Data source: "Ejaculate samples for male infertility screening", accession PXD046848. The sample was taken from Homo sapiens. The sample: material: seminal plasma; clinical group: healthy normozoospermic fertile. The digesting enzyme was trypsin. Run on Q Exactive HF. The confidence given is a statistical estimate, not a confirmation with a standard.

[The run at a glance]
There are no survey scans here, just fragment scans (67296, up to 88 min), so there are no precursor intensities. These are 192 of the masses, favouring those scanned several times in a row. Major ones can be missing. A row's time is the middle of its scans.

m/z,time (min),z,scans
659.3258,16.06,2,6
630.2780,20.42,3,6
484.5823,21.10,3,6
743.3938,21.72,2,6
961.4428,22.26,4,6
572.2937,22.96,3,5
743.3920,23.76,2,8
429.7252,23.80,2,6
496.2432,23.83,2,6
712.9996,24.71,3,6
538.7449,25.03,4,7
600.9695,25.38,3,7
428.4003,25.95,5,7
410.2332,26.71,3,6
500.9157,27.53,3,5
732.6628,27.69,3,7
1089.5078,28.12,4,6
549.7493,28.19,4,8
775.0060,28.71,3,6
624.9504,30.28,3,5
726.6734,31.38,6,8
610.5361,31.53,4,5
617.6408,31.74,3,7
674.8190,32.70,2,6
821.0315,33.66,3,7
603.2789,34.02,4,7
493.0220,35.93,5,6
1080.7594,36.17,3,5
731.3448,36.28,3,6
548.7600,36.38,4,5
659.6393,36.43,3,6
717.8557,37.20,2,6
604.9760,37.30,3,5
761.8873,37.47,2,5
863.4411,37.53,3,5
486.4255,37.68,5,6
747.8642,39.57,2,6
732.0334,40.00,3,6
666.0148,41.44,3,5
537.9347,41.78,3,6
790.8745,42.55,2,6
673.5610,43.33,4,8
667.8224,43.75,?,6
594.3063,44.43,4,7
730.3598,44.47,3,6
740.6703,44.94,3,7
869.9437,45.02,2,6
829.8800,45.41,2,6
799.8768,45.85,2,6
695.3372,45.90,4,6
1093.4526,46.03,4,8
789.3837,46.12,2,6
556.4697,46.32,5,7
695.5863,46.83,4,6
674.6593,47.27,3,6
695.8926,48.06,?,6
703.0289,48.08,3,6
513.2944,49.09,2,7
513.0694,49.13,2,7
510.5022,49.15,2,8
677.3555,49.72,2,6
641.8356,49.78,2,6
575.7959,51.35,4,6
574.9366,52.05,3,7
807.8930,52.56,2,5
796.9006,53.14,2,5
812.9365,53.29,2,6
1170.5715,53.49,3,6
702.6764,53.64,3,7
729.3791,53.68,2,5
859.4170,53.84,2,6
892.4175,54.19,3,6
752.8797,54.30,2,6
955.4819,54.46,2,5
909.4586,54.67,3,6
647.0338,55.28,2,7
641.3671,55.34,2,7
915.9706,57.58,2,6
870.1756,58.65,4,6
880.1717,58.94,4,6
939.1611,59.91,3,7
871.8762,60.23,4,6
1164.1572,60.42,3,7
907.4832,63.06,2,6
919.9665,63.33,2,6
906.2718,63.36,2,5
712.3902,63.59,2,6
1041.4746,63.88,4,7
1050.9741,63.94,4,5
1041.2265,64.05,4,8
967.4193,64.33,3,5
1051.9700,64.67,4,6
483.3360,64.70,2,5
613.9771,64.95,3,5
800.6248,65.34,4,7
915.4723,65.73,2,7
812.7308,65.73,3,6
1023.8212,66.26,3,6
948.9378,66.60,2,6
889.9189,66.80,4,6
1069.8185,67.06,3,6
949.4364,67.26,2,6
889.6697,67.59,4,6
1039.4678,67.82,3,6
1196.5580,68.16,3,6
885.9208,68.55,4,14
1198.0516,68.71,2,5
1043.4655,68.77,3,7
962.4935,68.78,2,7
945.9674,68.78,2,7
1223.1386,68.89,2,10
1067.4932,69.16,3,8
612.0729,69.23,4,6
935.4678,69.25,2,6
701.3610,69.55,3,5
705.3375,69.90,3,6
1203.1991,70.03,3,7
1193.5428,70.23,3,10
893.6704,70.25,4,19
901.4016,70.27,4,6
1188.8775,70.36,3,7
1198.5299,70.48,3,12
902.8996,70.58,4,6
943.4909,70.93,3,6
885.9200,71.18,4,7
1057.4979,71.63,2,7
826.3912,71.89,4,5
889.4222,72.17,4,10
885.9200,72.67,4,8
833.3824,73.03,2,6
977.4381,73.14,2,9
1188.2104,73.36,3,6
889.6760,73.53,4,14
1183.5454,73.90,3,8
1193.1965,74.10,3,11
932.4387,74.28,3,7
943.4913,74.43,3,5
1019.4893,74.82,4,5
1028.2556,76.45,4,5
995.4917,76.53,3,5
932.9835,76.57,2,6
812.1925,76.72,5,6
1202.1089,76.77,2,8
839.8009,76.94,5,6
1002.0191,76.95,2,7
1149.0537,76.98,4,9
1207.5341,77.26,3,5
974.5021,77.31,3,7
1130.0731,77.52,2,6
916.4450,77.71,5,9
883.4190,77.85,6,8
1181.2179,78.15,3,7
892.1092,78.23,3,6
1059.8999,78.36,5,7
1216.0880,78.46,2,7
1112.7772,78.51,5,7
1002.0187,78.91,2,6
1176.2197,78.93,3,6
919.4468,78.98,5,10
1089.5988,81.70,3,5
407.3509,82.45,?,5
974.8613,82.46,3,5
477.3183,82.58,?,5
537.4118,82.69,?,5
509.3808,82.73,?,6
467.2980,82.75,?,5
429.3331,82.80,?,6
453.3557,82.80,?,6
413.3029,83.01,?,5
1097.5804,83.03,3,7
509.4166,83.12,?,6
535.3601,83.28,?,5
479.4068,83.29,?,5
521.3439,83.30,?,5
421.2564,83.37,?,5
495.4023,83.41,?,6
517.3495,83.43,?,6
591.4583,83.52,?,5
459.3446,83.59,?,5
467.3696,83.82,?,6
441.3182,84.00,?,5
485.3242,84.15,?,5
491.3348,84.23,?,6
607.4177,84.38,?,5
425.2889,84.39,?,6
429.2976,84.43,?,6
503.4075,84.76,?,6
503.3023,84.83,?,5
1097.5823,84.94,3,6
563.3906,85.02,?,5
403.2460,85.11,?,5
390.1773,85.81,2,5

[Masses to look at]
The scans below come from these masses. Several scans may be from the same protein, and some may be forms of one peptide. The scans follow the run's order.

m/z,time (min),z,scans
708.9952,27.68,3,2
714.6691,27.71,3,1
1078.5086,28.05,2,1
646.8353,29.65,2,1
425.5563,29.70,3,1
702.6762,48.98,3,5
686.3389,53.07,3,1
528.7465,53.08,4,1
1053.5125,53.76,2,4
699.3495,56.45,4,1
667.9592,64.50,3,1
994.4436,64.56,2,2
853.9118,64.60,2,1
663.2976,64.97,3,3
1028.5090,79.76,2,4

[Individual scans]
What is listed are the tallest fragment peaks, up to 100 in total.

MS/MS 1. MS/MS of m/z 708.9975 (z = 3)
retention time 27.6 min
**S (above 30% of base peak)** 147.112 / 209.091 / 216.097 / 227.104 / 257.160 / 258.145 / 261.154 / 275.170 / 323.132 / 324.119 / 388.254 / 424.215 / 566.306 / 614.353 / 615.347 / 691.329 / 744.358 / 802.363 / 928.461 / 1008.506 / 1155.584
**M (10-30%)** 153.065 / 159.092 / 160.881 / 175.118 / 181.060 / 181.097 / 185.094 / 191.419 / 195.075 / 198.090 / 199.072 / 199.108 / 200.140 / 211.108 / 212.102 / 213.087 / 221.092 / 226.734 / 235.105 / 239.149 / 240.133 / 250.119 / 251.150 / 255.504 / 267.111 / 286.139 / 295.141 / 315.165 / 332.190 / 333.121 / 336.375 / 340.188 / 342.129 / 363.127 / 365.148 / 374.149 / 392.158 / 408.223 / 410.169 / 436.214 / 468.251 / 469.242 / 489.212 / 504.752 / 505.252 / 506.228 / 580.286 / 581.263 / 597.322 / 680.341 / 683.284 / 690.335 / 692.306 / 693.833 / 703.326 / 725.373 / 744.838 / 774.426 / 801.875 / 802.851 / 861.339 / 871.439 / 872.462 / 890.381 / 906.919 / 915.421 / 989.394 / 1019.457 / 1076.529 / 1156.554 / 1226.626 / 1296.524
Top hit: SQPN[-17.0265]LDTC[+57.0215]AFHEQPELQK - 70%
Protein: Cystatin-S (CST4, P01036) (or a close relative), if the peptide is right
Fragment matches: 147.112 (y1), 198.090 (b2-18), 199.072 (b2-17), 216.097 (b2), 257.160 (y2-18), 258.145 (y2-17), 275.170 (y2), 295.141 (b3-18), 323.132 (internal QPN[-17.0265]), 333.121 (internal TC[+57.0215]A), 340.188 (internal PEL), 388.254 (y3), 392.158 (b4-18), 410.169 (b4), 504.752 (y8^2), 505.252 (y8^2 M+1), 506.228 (b5-17), 597.322 (y5-17), 614.353 (y5), 683.284 (b12-18^2), 693.833 (y11^2), 703.326 (parent-17^3), 725.373 (y6-17), 744.358 (y12^2), 801.875 (y13^2), 871.439 (y7), 906.919 (y15^2), 1008.506 (y8), 1019.457 (y17^2), 1155.584 (y9), 1226.626 (y10)

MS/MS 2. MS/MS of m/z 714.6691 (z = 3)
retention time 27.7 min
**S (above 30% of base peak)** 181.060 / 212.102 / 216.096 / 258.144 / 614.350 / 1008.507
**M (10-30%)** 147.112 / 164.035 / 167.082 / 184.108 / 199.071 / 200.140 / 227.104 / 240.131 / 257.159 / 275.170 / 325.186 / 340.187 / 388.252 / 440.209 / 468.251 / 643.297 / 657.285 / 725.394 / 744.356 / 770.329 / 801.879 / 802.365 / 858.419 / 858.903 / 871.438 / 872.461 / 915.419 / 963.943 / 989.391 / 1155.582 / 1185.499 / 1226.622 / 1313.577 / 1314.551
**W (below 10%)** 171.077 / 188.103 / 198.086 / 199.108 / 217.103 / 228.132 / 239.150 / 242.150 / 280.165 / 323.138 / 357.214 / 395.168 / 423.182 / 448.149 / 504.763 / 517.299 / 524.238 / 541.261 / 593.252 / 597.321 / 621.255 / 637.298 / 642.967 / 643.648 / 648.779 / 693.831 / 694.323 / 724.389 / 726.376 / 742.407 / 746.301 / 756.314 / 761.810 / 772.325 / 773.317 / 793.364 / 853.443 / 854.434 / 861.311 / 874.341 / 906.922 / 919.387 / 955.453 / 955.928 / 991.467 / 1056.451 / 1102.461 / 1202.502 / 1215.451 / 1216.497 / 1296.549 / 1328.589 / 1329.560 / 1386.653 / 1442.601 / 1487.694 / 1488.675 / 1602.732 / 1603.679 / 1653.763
Top hit: SQPNLDTC[+57.0215]AFHEQPELQK - 99%
Protein: Cystatin-S (CST4, P01036) (or a close relative)
Fragment matches: 147.112 (y1), 184.108 (internal PN-28), 188.103 (a2), 198.086 (b2-18), 199.071 (b2-17), 199.108 (internal PE-28), 200.140 (internal NL-28), 212.102 (internal PN), 216.096 (b2), 217.103 (b2 M+1), 227.104 (internal PE), 228.132 (internal NL), 242.150 (internal LQ), 257.159 (y2-18), 258.144 (y2-17), 275.170 (y2), 325.186 (internal PNL), 340.187 (internal PEL), 388.252 (y3), 395.168 (internal HEQ), 448.149 (internal DTC[+57.0215]A), 504.763 (y8^2), 517.299 (y4), 541.261 (internal PNLDT), 597.321 (y5-17), 614.350 (y5), 637.298 (b6-18), 693.831 (y11^2), 724.389 (y6-18), 725.394 (y6-17), 742.407 (y6), 744.356 (y12^2), 756.314 (b13-17^2), 793.364 (y13-17^2), 801.879 (y13^2), 853.443 (y7-18), 854.434 (y7-17), 858.419 (y14^2), 871.438 (y7), 906.922 (y15-17^2), 915.419 (y15^2), 955.453 (y16-17^2), 963.943 (y16^2), 991.467 (y8-17), 1008.507 (y8), 1155.582 (y9), 1226.622 (y10), 1386.653 (y11), 1487.694 (y12), 1602.732 (y13)

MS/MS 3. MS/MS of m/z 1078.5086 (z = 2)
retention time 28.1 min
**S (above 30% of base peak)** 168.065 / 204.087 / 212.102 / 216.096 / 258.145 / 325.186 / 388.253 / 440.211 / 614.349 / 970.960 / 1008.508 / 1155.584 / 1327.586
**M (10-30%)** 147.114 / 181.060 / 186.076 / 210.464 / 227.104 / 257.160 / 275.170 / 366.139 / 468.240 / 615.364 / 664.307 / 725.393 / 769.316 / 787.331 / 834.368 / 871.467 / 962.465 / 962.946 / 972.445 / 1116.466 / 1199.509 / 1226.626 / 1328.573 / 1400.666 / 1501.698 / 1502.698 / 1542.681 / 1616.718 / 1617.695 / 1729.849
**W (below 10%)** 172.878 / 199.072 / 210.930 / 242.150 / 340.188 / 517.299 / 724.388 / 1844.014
Against scan 2, the neutral mass is about 14.02 Da heavier. Recurring here: scan 2's y1, y2, y3, y4, y5, y8, y9 and y10. Shifted by that mass, divided by the ion's charge: that scan's y11 to 1400.666, y12 to 1501.698, y13 to 1616.718, y16^2 to 970.960.
Top hit: SQPNLDTC[+71.0371]AFHEQPELQK - 90%
Protein: Cystatin-S (CST4, P01036) (or a close relative)
Fragment matches: 147.114 (y1), 199.072 (b2-17), 212.102 (internal PN), 216.096 (b2), 227.104 (internal PE), 242.150 (internal LQ), 257.160 (y2-18), 258.145 (y2-17), 275.170 (y2), 325.186 (internal PNL), 340.188 (internal PEL), 388.253 (y3), 440.211 (internal PNLD), 517.299 (y4), 614.349 (y5), 724.388 (y6-18), 725.393 (y6-17), 871.467 (y7), 962.465 (y16-17^2), 970.960 (y16^2), 1008.508 (y8), 1155.584 (y9), 1226.626 (y10), 1400.666 (y11), 1501.698 (y12), 1502.698 (y12 M+1), 1542.681 (b13), 1616.718 (y13), 1729.849 (y14)

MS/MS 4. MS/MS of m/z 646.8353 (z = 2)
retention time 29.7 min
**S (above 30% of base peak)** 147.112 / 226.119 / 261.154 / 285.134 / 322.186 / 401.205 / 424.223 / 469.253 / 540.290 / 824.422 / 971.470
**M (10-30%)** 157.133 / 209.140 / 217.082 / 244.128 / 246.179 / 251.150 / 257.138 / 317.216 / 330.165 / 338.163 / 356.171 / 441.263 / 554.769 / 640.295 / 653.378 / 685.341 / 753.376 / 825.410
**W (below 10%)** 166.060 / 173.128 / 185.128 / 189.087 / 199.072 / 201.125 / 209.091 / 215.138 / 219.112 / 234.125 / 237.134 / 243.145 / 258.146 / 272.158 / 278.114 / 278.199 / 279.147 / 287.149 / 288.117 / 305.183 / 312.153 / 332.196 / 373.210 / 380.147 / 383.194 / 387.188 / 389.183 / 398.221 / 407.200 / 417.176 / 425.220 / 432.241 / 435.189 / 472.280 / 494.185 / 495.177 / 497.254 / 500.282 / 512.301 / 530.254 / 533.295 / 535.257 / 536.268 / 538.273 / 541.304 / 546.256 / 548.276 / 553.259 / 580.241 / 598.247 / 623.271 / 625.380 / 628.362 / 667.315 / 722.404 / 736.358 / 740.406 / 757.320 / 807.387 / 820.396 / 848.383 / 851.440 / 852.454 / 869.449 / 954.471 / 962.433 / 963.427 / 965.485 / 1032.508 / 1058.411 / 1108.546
Top hit: ALHFAISEYNK - 99%
Protein: Cystatin-S (CST4, P01036) (or a close relative)
Fragment matches: 147.112 (y1), 157.133 (a2), 185.128 (b2), 189.087 (internal SE-28), 199.072 (internal SE-18), 217.082 (internal SE), 219.112 (internal FA), 243.145 (y2-18), 244.128 (y2-17), 251.150 (internal LH), 257.138 (internal HF-28), 261.154 (y2), 272.158 (internal AIS), 278.114 (internal YN), 285.134 (internal HF), 312.153 (internal ISE-18), 322.186 (b3), 330.165 (internal ISE), 332.196 (internal FAI), 356.171 (internal HFA), 380.147 (internal SEY), 407.200 (y3-17), 424.223 (y3), 441.263 (a4), 469.253 (b4), 494.185 (internal SEYN), 535.257 (y4-18), 540.290 (b5), 546.256 (y9-17^2), 553.259 (y4), 554.769 (y9^2), 623.271 (y5-17), 625.380 (a6), 640.295 (y5), 653.378 (b6), 722.404 (b7-18), 736.358 (y6-17), 740.406 (b7), 753.376 (y6), 807.387 (y7-17), 824.422 (y7), 851.440 (b8-18), 869.449 (b8), 954.471 (y8-17), 971.470 (y8), 1032.508 (b9), 1108.546 (y9)

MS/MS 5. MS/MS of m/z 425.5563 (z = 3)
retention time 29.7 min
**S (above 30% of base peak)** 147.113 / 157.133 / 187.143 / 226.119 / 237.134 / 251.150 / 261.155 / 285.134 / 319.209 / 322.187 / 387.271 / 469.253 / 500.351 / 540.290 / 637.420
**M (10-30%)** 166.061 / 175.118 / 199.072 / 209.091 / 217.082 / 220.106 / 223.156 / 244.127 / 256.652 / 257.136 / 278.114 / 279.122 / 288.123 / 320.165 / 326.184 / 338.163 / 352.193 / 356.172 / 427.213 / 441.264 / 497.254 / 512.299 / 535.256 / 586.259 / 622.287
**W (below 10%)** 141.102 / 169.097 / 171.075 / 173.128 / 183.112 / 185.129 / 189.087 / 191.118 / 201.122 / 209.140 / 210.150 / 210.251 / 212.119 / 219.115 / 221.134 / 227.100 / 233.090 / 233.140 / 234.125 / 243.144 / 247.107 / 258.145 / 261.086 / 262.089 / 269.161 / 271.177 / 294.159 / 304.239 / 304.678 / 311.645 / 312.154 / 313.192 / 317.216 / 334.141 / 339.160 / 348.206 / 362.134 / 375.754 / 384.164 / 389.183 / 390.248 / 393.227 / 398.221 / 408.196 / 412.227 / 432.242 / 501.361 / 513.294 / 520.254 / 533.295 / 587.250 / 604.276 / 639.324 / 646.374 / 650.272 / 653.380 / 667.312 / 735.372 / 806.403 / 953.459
Relative to scan 4, this peptide measures about 18.01 Da lighter. The peaks in common include that scan's b2, b3, b4, b5, b6, y1 and y2. Moved by the same mass: that scan's y4 to 535.256, y5 to 622.287, y6 to 735.372, y7 to 806.403, y8 to 953.459.
Top hit: ALHFAISE[-18.0106]YNK - 55% or ALHFAIS[-18.0106]EYNK - 30%
Protein: Cystatin-S (CST4, P01036) (or a close relative), if the peptide is right
Fragment matches, assuming the first: 147.113 (y1), 157.133 (a2), 185.129 (b2), 243.144 (y2-18), 244.127 (y2-17), 261.155 (y2), 311.645 (y5^2), 312.154 (internal ISE[-18.0106]), 322.187 (b3), 356.172 (internal HFA), 362.134 (internal SE[-18.0106]Y), 398.221 (internal LHF), 469.253 (b4), 512.299 (a5), 535.256 (y4), 540.290 (b5), 604.276 (y5-18), 622.287 (y5), 653.380 (b6), 735.372 (y6), 806.403 (y7), 953.459 (y8)

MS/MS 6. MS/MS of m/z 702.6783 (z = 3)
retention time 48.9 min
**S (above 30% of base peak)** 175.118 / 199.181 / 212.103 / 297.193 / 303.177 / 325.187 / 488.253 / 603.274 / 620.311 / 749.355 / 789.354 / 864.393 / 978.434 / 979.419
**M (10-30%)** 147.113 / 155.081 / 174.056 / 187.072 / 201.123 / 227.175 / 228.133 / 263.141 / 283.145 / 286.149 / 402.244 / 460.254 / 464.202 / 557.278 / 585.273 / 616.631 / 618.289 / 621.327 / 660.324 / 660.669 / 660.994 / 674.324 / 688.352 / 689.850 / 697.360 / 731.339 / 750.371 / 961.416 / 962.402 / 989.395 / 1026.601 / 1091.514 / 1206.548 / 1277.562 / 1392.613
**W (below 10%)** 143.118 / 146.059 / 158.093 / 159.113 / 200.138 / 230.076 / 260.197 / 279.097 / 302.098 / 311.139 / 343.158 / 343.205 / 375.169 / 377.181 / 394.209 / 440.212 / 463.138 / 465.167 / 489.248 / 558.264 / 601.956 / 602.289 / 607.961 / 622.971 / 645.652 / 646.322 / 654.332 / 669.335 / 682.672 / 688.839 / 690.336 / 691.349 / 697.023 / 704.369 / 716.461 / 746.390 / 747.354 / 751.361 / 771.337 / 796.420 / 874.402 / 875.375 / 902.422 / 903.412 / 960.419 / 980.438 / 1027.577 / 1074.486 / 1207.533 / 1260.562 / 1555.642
Top hit: IIPGGIYDADLNDEW[+31.9898]VQR - 90%
Protein: Cystatin-S (CST4, P01036)
Fragment matches: 158.093 (y1-17), 175.118 (y1), 199.181 (a2), 212.103 (internal PGG), 227.175 (b2), 228.133 (internal GGI), 286.149 (y2-17), 302.098 (internal DAD), 303.177 (y2), 325.187 (internal IPGG), 343.158 (internal DLN), 402.244 (y3), 603.274 (internal PGGIYD), 620.311 (y4), 731.339 (y5-18), 749.355 (y5), 864.393 (y6), 960.419 (y7-18), 961.416 (y7-17), 978.434 (y7), 1074.486 (y8-17), 1091.514 (y8), 1206.548 (y9), 1260.562 (y10-17), 1277.562 (y10), 1392.613 (y11), 1555.642 (y12)

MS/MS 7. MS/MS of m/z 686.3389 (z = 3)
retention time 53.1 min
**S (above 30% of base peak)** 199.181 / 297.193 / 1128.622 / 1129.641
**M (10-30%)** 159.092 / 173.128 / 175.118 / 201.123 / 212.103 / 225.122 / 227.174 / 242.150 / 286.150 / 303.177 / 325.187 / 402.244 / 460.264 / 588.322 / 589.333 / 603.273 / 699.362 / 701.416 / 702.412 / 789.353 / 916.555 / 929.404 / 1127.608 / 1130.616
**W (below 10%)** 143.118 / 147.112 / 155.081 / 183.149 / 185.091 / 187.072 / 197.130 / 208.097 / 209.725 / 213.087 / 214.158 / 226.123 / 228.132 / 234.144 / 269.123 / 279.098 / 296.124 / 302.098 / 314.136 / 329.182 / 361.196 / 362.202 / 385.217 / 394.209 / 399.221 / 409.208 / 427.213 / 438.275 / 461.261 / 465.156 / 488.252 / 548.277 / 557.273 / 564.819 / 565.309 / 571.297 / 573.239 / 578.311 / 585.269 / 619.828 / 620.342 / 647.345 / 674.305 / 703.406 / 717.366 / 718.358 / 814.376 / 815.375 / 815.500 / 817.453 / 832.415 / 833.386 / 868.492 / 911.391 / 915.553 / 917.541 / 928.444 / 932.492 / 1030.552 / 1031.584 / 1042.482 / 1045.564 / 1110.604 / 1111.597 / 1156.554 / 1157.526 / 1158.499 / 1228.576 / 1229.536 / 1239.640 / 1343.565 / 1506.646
Top hit: unassigned

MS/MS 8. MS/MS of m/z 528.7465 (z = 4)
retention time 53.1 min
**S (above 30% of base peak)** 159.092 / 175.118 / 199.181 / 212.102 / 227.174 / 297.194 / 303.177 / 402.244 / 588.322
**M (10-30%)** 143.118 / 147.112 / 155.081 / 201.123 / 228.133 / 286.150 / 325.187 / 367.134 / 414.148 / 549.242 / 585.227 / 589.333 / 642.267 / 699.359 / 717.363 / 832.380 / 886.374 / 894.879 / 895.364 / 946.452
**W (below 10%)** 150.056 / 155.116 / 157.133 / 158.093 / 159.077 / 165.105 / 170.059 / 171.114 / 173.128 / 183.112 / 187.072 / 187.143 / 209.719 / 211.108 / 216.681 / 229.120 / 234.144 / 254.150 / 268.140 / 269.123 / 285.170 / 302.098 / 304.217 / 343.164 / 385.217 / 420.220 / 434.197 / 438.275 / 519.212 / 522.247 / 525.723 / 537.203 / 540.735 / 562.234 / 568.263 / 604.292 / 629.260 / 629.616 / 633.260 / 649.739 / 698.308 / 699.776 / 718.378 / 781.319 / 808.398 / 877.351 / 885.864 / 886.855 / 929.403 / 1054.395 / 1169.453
Compared with scan 6, this peptide measures about 5.94 Da heavier. Recurring here: that scan's b2, y1, y2 and y3.
Top hit: IIPGGIYDADLNDEWVQR plus a calcium ion in place of two protons (+37.947 Da), site not determined - 90%
Protein: Cystatin-S (CST4, P01036)
Fragment matches: 143.118 (internal GI-28), 155.081 (internal PG), 158.093 (y1-17), 159.077 (internal DA-28), 159.092 (imm. W), 171.114 (internal GI), 175.118 (y1), 187.072 (internal DA), 199.181 (a2), 212.102 (internal PGG), 227.174 (b2), 228.133 (internal LN), 286.150 (y2-17), 303.177 (y2), 325.187 (internal IPGG), 385.217 (y3-17), 402.244 (y3), 438.275 (b5), 588.322 (y4), 633.260 (y10-18^2), 642.267 (y10^2), 699.359 (y5-18), 699.776 (y11^2), 717.363 (y5), 781.319 (y12^2), 832.380 (y6), 885.864 (y15-18^2), 886.374 (y15-17^2), 894.879 (y15^2), 929.403 (y7-17), 946.452 (y7)

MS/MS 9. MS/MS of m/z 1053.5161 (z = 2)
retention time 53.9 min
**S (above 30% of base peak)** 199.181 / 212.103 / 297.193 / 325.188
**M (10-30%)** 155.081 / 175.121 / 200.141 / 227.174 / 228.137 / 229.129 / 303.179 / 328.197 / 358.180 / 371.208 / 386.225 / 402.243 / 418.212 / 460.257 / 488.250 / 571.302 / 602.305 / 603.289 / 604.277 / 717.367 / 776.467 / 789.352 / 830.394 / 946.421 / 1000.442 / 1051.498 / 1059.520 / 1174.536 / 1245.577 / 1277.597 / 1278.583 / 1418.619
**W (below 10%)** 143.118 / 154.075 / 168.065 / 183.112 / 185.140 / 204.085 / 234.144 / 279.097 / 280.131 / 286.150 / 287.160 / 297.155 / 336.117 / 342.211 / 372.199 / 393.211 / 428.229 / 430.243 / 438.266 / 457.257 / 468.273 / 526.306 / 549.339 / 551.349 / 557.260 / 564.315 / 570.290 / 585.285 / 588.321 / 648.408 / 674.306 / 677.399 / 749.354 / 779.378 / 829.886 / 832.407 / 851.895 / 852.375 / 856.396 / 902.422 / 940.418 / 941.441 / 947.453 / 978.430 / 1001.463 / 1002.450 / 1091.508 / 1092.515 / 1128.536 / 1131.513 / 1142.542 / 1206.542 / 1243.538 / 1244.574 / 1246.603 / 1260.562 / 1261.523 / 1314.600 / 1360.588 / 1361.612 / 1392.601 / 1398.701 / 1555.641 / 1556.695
Top hit: no reliable match

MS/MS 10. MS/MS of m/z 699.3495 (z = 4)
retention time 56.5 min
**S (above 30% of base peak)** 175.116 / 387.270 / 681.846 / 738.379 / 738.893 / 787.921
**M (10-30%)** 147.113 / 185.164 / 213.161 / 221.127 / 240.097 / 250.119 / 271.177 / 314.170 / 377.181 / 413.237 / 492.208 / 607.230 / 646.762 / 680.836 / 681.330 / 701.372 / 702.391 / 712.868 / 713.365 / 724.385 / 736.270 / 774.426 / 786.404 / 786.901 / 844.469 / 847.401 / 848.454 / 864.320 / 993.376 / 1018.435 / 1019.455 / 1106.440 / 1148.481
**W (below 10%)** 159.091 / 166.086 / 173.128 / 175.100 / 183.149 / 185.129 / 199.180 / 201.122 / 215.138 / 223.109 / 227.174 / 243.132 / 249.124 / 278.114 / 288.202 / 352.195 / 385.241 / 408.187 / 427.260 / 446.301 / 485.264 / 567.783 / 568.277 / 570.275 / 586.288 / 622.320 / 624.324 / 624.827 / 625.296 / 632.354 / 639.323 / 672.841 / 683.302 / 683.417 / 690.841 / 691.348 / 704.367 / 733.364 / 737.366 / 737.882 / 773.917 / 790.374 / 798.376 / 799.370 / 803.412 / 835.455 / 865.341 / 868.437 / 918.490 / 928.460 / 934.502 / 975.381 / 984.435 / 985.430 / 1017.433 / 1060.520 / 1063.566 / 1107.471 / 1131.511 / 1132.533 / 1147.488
Top hit: AREQTFGGVNYFFDVEVGRTIC[+57.0215]TK - 90%
Protein: Cystatin-S (CST4, P01036)
Fragment matches: 147.113 (y1), 408.187 (y3), 568.277 (b5-18), 586.288 (b5), 622.320 (y5), 639.323 (y11^2), 712.868 (y12^2), 713.365 (y12^2 M+1), 733.364 (b6), 786.404 (y13^2), 786.901 (y13^2 M+1), 790.374 (b7), 835.455 (y7), 847.401 (b8), 928.460 (b9-18), 934.502 (y8), 1060.520 (b10), 1063.566 (y9)

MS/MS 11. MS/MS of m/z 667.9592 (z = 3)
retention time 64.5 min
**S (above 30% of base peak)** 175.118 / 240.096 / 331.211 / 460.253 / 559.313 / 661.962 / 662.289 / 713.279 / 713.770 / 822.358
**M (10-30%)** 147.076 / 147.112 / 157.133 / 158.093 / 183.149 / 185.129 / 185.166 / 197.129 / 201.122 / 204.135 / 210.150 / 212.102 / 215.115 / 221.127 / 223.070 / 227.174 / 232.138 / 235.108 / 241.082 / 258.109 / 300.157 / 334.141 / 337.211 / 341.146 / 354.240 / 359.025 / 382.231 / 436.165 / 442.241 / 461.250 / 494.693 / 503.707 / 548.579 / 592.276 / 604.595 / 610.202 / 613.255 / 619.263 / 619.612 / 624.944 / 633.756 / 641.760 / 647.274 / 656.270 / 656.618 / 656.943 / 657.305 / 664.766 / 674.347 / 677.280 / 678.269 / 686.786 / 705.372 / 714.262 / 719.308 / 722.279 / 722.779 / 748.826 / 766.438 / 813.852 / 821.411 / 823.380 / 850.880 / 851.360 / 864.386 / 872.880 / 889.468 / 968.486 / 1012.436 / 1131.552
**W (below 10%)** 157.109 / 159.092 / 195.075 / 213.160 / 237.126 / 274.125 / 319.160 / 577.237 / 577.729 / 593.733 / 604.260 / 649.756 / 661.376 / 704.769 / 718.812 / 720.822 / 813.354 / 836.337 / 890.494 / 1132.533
Top hit: unassigned

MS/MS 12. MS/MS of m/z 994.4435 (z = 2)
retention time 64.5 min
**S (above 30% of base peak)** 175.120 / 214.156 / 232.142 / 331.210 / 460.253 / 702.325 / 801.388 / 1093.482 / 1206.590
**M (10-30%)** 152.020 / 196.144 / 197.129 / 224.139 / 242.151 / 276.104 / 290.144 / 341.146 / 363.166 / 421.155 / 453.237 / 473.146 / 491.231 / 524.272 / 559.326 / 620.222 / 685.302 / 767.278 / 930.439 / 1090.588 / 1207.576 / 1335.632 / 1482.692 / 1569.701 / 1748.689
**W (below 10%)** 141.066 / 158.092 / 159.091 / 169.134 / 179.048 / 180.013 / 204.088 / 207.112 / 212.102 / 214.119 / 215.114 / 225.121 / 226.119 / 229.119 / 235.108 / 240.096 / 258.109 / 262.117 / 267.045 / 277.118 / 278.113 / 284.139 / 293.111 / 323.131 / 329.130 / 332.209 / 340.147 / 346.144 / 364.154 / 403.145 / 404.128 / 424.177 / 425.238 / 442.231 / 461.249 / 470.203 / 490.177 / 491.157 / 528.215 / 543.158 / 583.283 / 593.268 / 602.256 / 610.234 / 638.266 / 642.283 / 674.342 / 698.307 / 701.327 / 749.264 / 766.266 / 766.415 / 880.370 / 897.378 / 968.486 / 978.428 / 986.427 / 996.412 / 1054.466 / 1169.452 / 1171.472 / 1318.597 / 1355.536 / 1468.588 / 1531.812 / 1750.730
Top hit: EQTFGGVNYFFDVEVGR and an aluminium ion in place of three protons (+23.958 Da), position not fixed by the fragments - 40%
Protein: Cystatin-S (CST4, P01036), if the peptide is right
Fragment matches: 158.092 (y1-17), 175.120 (y1), 215.114 (y2-17), 232.142 (y2), 240.096 (b2-18), 258.109 (b2), 331.210 (y3), 341.146 (b3-18), 460.253 (y4), 559.326 (y5), 602.256 (b6-18), 698.307 (y6), 701.327 (b7-18), 978.428 (b9-18)

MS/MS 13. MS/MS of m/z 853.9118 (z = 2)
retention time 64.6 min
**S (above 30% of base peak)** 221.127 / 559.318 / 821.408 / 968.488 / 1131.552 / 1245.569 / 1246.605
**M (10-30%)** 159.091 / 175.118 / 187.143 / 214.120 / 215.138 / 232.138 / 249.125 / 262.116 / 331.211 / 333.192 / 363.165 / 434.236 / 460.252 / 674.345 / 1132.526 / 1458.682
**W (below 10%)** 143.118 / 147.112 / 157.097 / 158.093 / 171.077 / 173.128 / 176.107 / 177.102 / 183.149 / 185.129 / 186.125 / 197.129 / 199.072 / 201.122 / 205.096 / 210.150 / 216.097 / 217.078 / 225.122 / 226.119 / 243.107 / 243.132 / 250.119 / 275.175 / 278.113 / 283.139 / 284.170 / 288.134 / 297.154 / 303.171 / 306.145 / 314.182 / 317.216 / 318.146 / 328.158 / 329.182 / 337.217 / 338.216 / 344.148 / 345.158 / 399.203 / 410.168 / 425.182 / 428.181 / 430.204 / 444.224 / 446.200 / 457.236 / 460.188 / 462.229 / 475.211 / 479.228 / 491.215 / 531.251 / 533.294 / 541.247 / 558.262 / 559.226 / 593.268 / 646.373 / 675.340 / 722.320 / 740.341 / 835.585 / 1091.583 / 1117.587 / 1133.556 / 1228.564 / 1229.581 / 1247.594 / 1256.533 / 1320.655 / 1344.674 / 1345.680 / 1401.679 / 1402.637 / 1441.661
Top hit: TFGGVNYFFDVEVGR - 99%
Protein: Cystatin-S (CST4, P01036)
Fragment matches: 157.097 (internal GV), 158.093 (y1-17), 175.118 (y1), 177.102 (internal FG-28), 186.125 (internal VN-28), 205.096 (internal FG), 214.120 (internal VN), 221.127 (a2), 232.138 (y2), 249.125 (b2), 250.119 (internal NY-28), 278.113 (internal NY), 288.134 (b3-18), 306.145 (b3), 314.182 (y3-17), 328.158 (internal GGVN), 331.211 (y3), 345.158 (b4-18), 363.165 (b4), 410.168 (internal FFD), 425.182 (internal NYF), 434.236 (a5), 444.224 (b5-18), 460.252 (y4), 462.229 (b5), 491.215 (internal FDVE), 558.262 (b6-18), 559.318 (y5), 674.345 (y6), 722.320 (b7-17), 821.408 (y7), 968.488 (y8), 1131.552 (y9), 1228.564 (y10-17), 1229.581 (b11-18), 1245.569 (y10), 1247.594 (b11), 1344.674 (y11), 1345.680 (y11 M+1), 1401.679 (y12), 1441.661 (y13-17), 1458.682 (y13)

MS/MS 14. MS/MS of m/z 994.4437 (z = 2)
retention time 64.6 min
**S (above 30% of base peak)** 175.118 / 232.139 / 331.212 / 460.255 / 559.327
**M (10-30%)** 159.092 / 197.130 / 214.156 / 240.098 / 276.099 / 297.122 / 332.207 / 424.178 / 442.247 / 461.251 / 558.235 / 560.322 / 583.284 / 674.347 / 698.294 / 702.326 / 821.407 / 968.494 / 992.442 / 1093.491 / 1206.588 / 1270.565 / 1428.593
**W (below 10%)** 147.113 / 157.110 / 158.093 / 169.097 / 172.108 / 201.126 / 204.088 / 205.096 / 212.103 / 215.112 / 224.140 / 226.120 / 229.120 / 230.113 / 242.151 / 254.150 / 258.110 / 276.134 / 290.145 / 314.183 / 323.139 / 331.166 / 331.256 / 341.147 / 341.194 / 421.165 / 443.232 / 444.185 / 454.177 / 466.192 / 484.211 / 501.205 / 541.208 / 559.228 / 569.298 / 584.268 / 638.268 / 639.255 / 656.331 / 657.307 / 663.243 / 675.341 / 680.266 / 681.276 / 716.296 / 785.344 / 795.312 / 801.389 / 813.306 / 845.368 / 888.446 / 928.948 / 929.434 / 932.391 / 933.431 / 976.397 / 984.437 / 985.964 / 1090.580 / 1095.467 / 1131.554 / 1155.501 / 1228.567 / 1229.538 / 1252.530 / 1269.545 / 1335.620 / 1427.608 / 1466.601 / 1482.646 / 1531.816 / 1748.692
Compared with scan 13, this peptide measures about 281.06 Da heavier. Recurring here: scan 13's y1, y2, y3, y4 and y5.
Top hit: EQTFGGVNYFFDVEVGR plus an aluminium ion in place of three protons (+23.958 Da), site not determined - 90%
Protein: Cystatin-S (CST4, P01036)
Fragment matches: 157.110 (y1-18), 158.093 (y1-17), 175.118 (y1), 205.096 (internal FG), 215.112 (y2-17), 229.120 (internal VE), 230.113 (a2), 232.139 (y2), 240.098 (b2-18), 258.110 (b2), 314.183 (y3-17), 331.166 (a3), 331.212 (y3), 341.147 (b3-18), 442.247 (y4-18), 443.232 (y4-17), 460.255 (y4), 559.327 (y5), 681.276 (y6-17), 698.294 (y6), 845.368 (y7), 992.442 (y8), 1155.501 (y9), 1252.530 (y10-17), 1269.545 (y10), 1482.646 (y13)

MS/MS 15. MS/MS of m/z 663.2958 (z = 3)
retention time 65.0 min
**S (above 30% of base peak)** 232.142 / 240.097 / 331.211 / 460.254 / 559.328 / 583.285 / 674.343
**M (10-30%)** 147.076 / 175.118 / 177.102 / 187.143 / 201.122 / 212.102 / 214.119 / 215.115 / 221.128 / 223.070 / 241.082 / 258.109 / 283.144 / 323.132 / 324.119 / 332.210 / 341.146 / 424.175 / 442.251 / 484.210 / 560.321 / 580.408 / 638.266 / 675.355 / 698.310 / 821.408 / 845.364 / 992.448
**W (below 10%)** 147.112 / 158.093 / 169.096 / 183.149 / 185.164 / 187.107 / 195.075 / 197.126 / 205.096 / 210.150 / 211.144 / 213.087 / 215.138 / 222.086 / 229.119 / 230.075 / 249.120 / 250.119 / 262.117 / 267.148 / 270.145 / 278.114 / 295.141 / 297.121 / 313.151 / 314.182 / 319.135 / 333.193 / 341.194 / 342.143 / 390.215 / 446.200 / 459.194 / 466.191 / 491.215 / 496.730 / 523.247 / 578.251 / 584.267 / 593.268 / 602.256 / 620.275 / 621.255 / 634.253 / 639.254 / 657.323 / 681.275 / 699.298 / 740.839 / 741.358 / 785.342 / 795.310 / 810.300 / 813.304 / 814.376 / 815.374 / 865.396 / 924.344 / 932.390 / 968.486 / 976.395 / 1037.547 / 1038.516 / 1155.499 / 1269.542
Same neutral mass as scan 14, at another charge and at about the same time. Recurring here: scan 14's y3, y4, y5, y6, y7, y8, y9 and y10.
Top hit: EQTFGGVNYFFDVEVGR with an aluminium ion in place of three protons (+23.958 Da); the site is not settled - 90%
Protein: Cystatin-S (CST4, P01036)
Fragment matches: 158.093 (y1-17), 175.118 (y1), 214.119 (internal VN), 215.115 (y2-17), 229.119 (internal VE), 232.142 (y2), 240.097 (b2-18), 241.082 (b2-17), 250.119 (internal NY-28), 258.109 (b2), 278.114 (internal NY), 314.182 (y3-17), 331.211 (y3), 341.146 (b3-18), 442.251 (y4-18), 460.254 (y4), 496.730 (y8^2), 559.328 (y5), 578.251 (y9^2), 602.256 (b6-18), 620.275 (b6), 681.275 (y6-17), 698.310 (y6), 815.374 (y14^2), 845.364 (y7), 992.448 (y8), 1155.499 (y9), 1269.542 (y10)

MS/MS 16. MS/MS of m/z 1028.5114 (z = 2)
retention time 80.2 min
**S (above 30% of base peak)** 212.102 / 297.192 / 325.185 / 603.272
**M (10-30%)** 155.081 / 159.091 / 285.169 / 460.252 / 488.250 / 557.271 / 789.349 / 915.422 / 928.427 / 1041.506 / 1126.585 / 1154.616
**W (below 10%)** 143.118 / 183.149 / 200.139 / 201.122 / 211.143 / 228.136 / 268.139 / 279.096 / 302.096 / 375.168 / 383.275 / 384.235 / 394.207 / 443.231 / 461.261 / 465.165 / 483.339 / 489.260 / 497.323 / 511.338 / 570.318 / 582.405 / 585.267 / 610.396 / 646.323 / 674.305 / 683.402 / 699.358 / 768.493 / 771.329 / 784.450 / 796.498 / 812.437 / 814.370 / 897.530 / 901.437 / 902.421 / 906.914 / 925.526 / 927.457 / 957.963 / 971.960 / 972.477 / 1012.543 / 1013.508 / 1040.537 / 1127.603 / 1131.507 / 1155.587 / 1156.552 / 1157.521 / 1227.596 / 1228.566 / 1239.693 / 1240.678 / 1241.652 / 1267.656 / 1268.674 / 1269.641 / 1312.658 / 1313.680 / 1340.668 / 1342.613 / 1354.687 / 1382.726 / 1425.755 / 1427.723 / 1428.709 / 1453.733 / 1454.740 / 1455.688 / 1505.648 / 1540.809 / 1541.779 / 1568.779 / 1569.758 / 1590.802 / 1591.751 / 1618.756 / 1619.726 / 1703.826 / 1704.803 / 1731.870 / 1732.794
Top hit: none found

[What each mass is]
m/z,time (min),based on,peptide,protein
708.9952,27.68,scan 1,SQPN[-17.0265]LDTC[+57.0215]AFHEQPELQK (uncertain),"CST4 (or a close relative), if the peptide is right"
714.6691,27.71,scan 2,SQPNLDTC[+57.0215]AFHEQPELQK,CST4 (or a close relative)
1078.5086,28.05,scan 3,SQPNLDTC[+71.0371]AFHEQPELQK,CST4 (or a close relative)
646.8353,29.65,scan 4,ALHFAISEYNK,CST4 (or a close relative)
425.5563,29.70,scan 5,ALHFAISE[-18.0106]YNK (uncertain),"CST4 (or a close relative), if the peptide is right"
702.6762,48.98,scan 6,IIPGGIYDADLNDEW[+31.9898]VQR,CST4
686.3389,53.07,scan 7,unassigned,-
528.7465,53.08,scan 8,"IIPGGIYDADLNDEWVQR plus a calcium ion in place of two protons (+37.947 Da), site not determined",CST4
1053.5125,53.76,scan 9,unassigned,-
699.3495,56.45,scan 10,AREQTFGGVNYFFDVEVGRTIC[+57.0215]TK,CST4
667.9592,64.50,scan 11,unassigned,-
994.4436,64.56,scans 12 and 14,EQTFGGVNYFFDVEVGR + an aluminium ion in place of three protons (+23.958 Da) (site open),CST4
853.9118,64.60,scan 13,TFGGVNYFFDVEVGR,CST4
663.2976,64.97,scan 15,"EQTFGGVNYFFDVEVGR plus an aluminium ion in place of three protons (+23.958 Da), site not determined",CST4
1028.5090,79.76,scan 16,unassigned,-

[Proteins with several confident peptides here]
- Scans 2, 3, 4, 6, 8, 10, 13, 14 and 15: 6 peptides of Cystatin-S (CST4, P01036). These scans cover residues 29-57 and 73-114 of its 141 residues. 2 of the peptides could also come from a close relative. Scans 1, 5 and 12 may belong here too.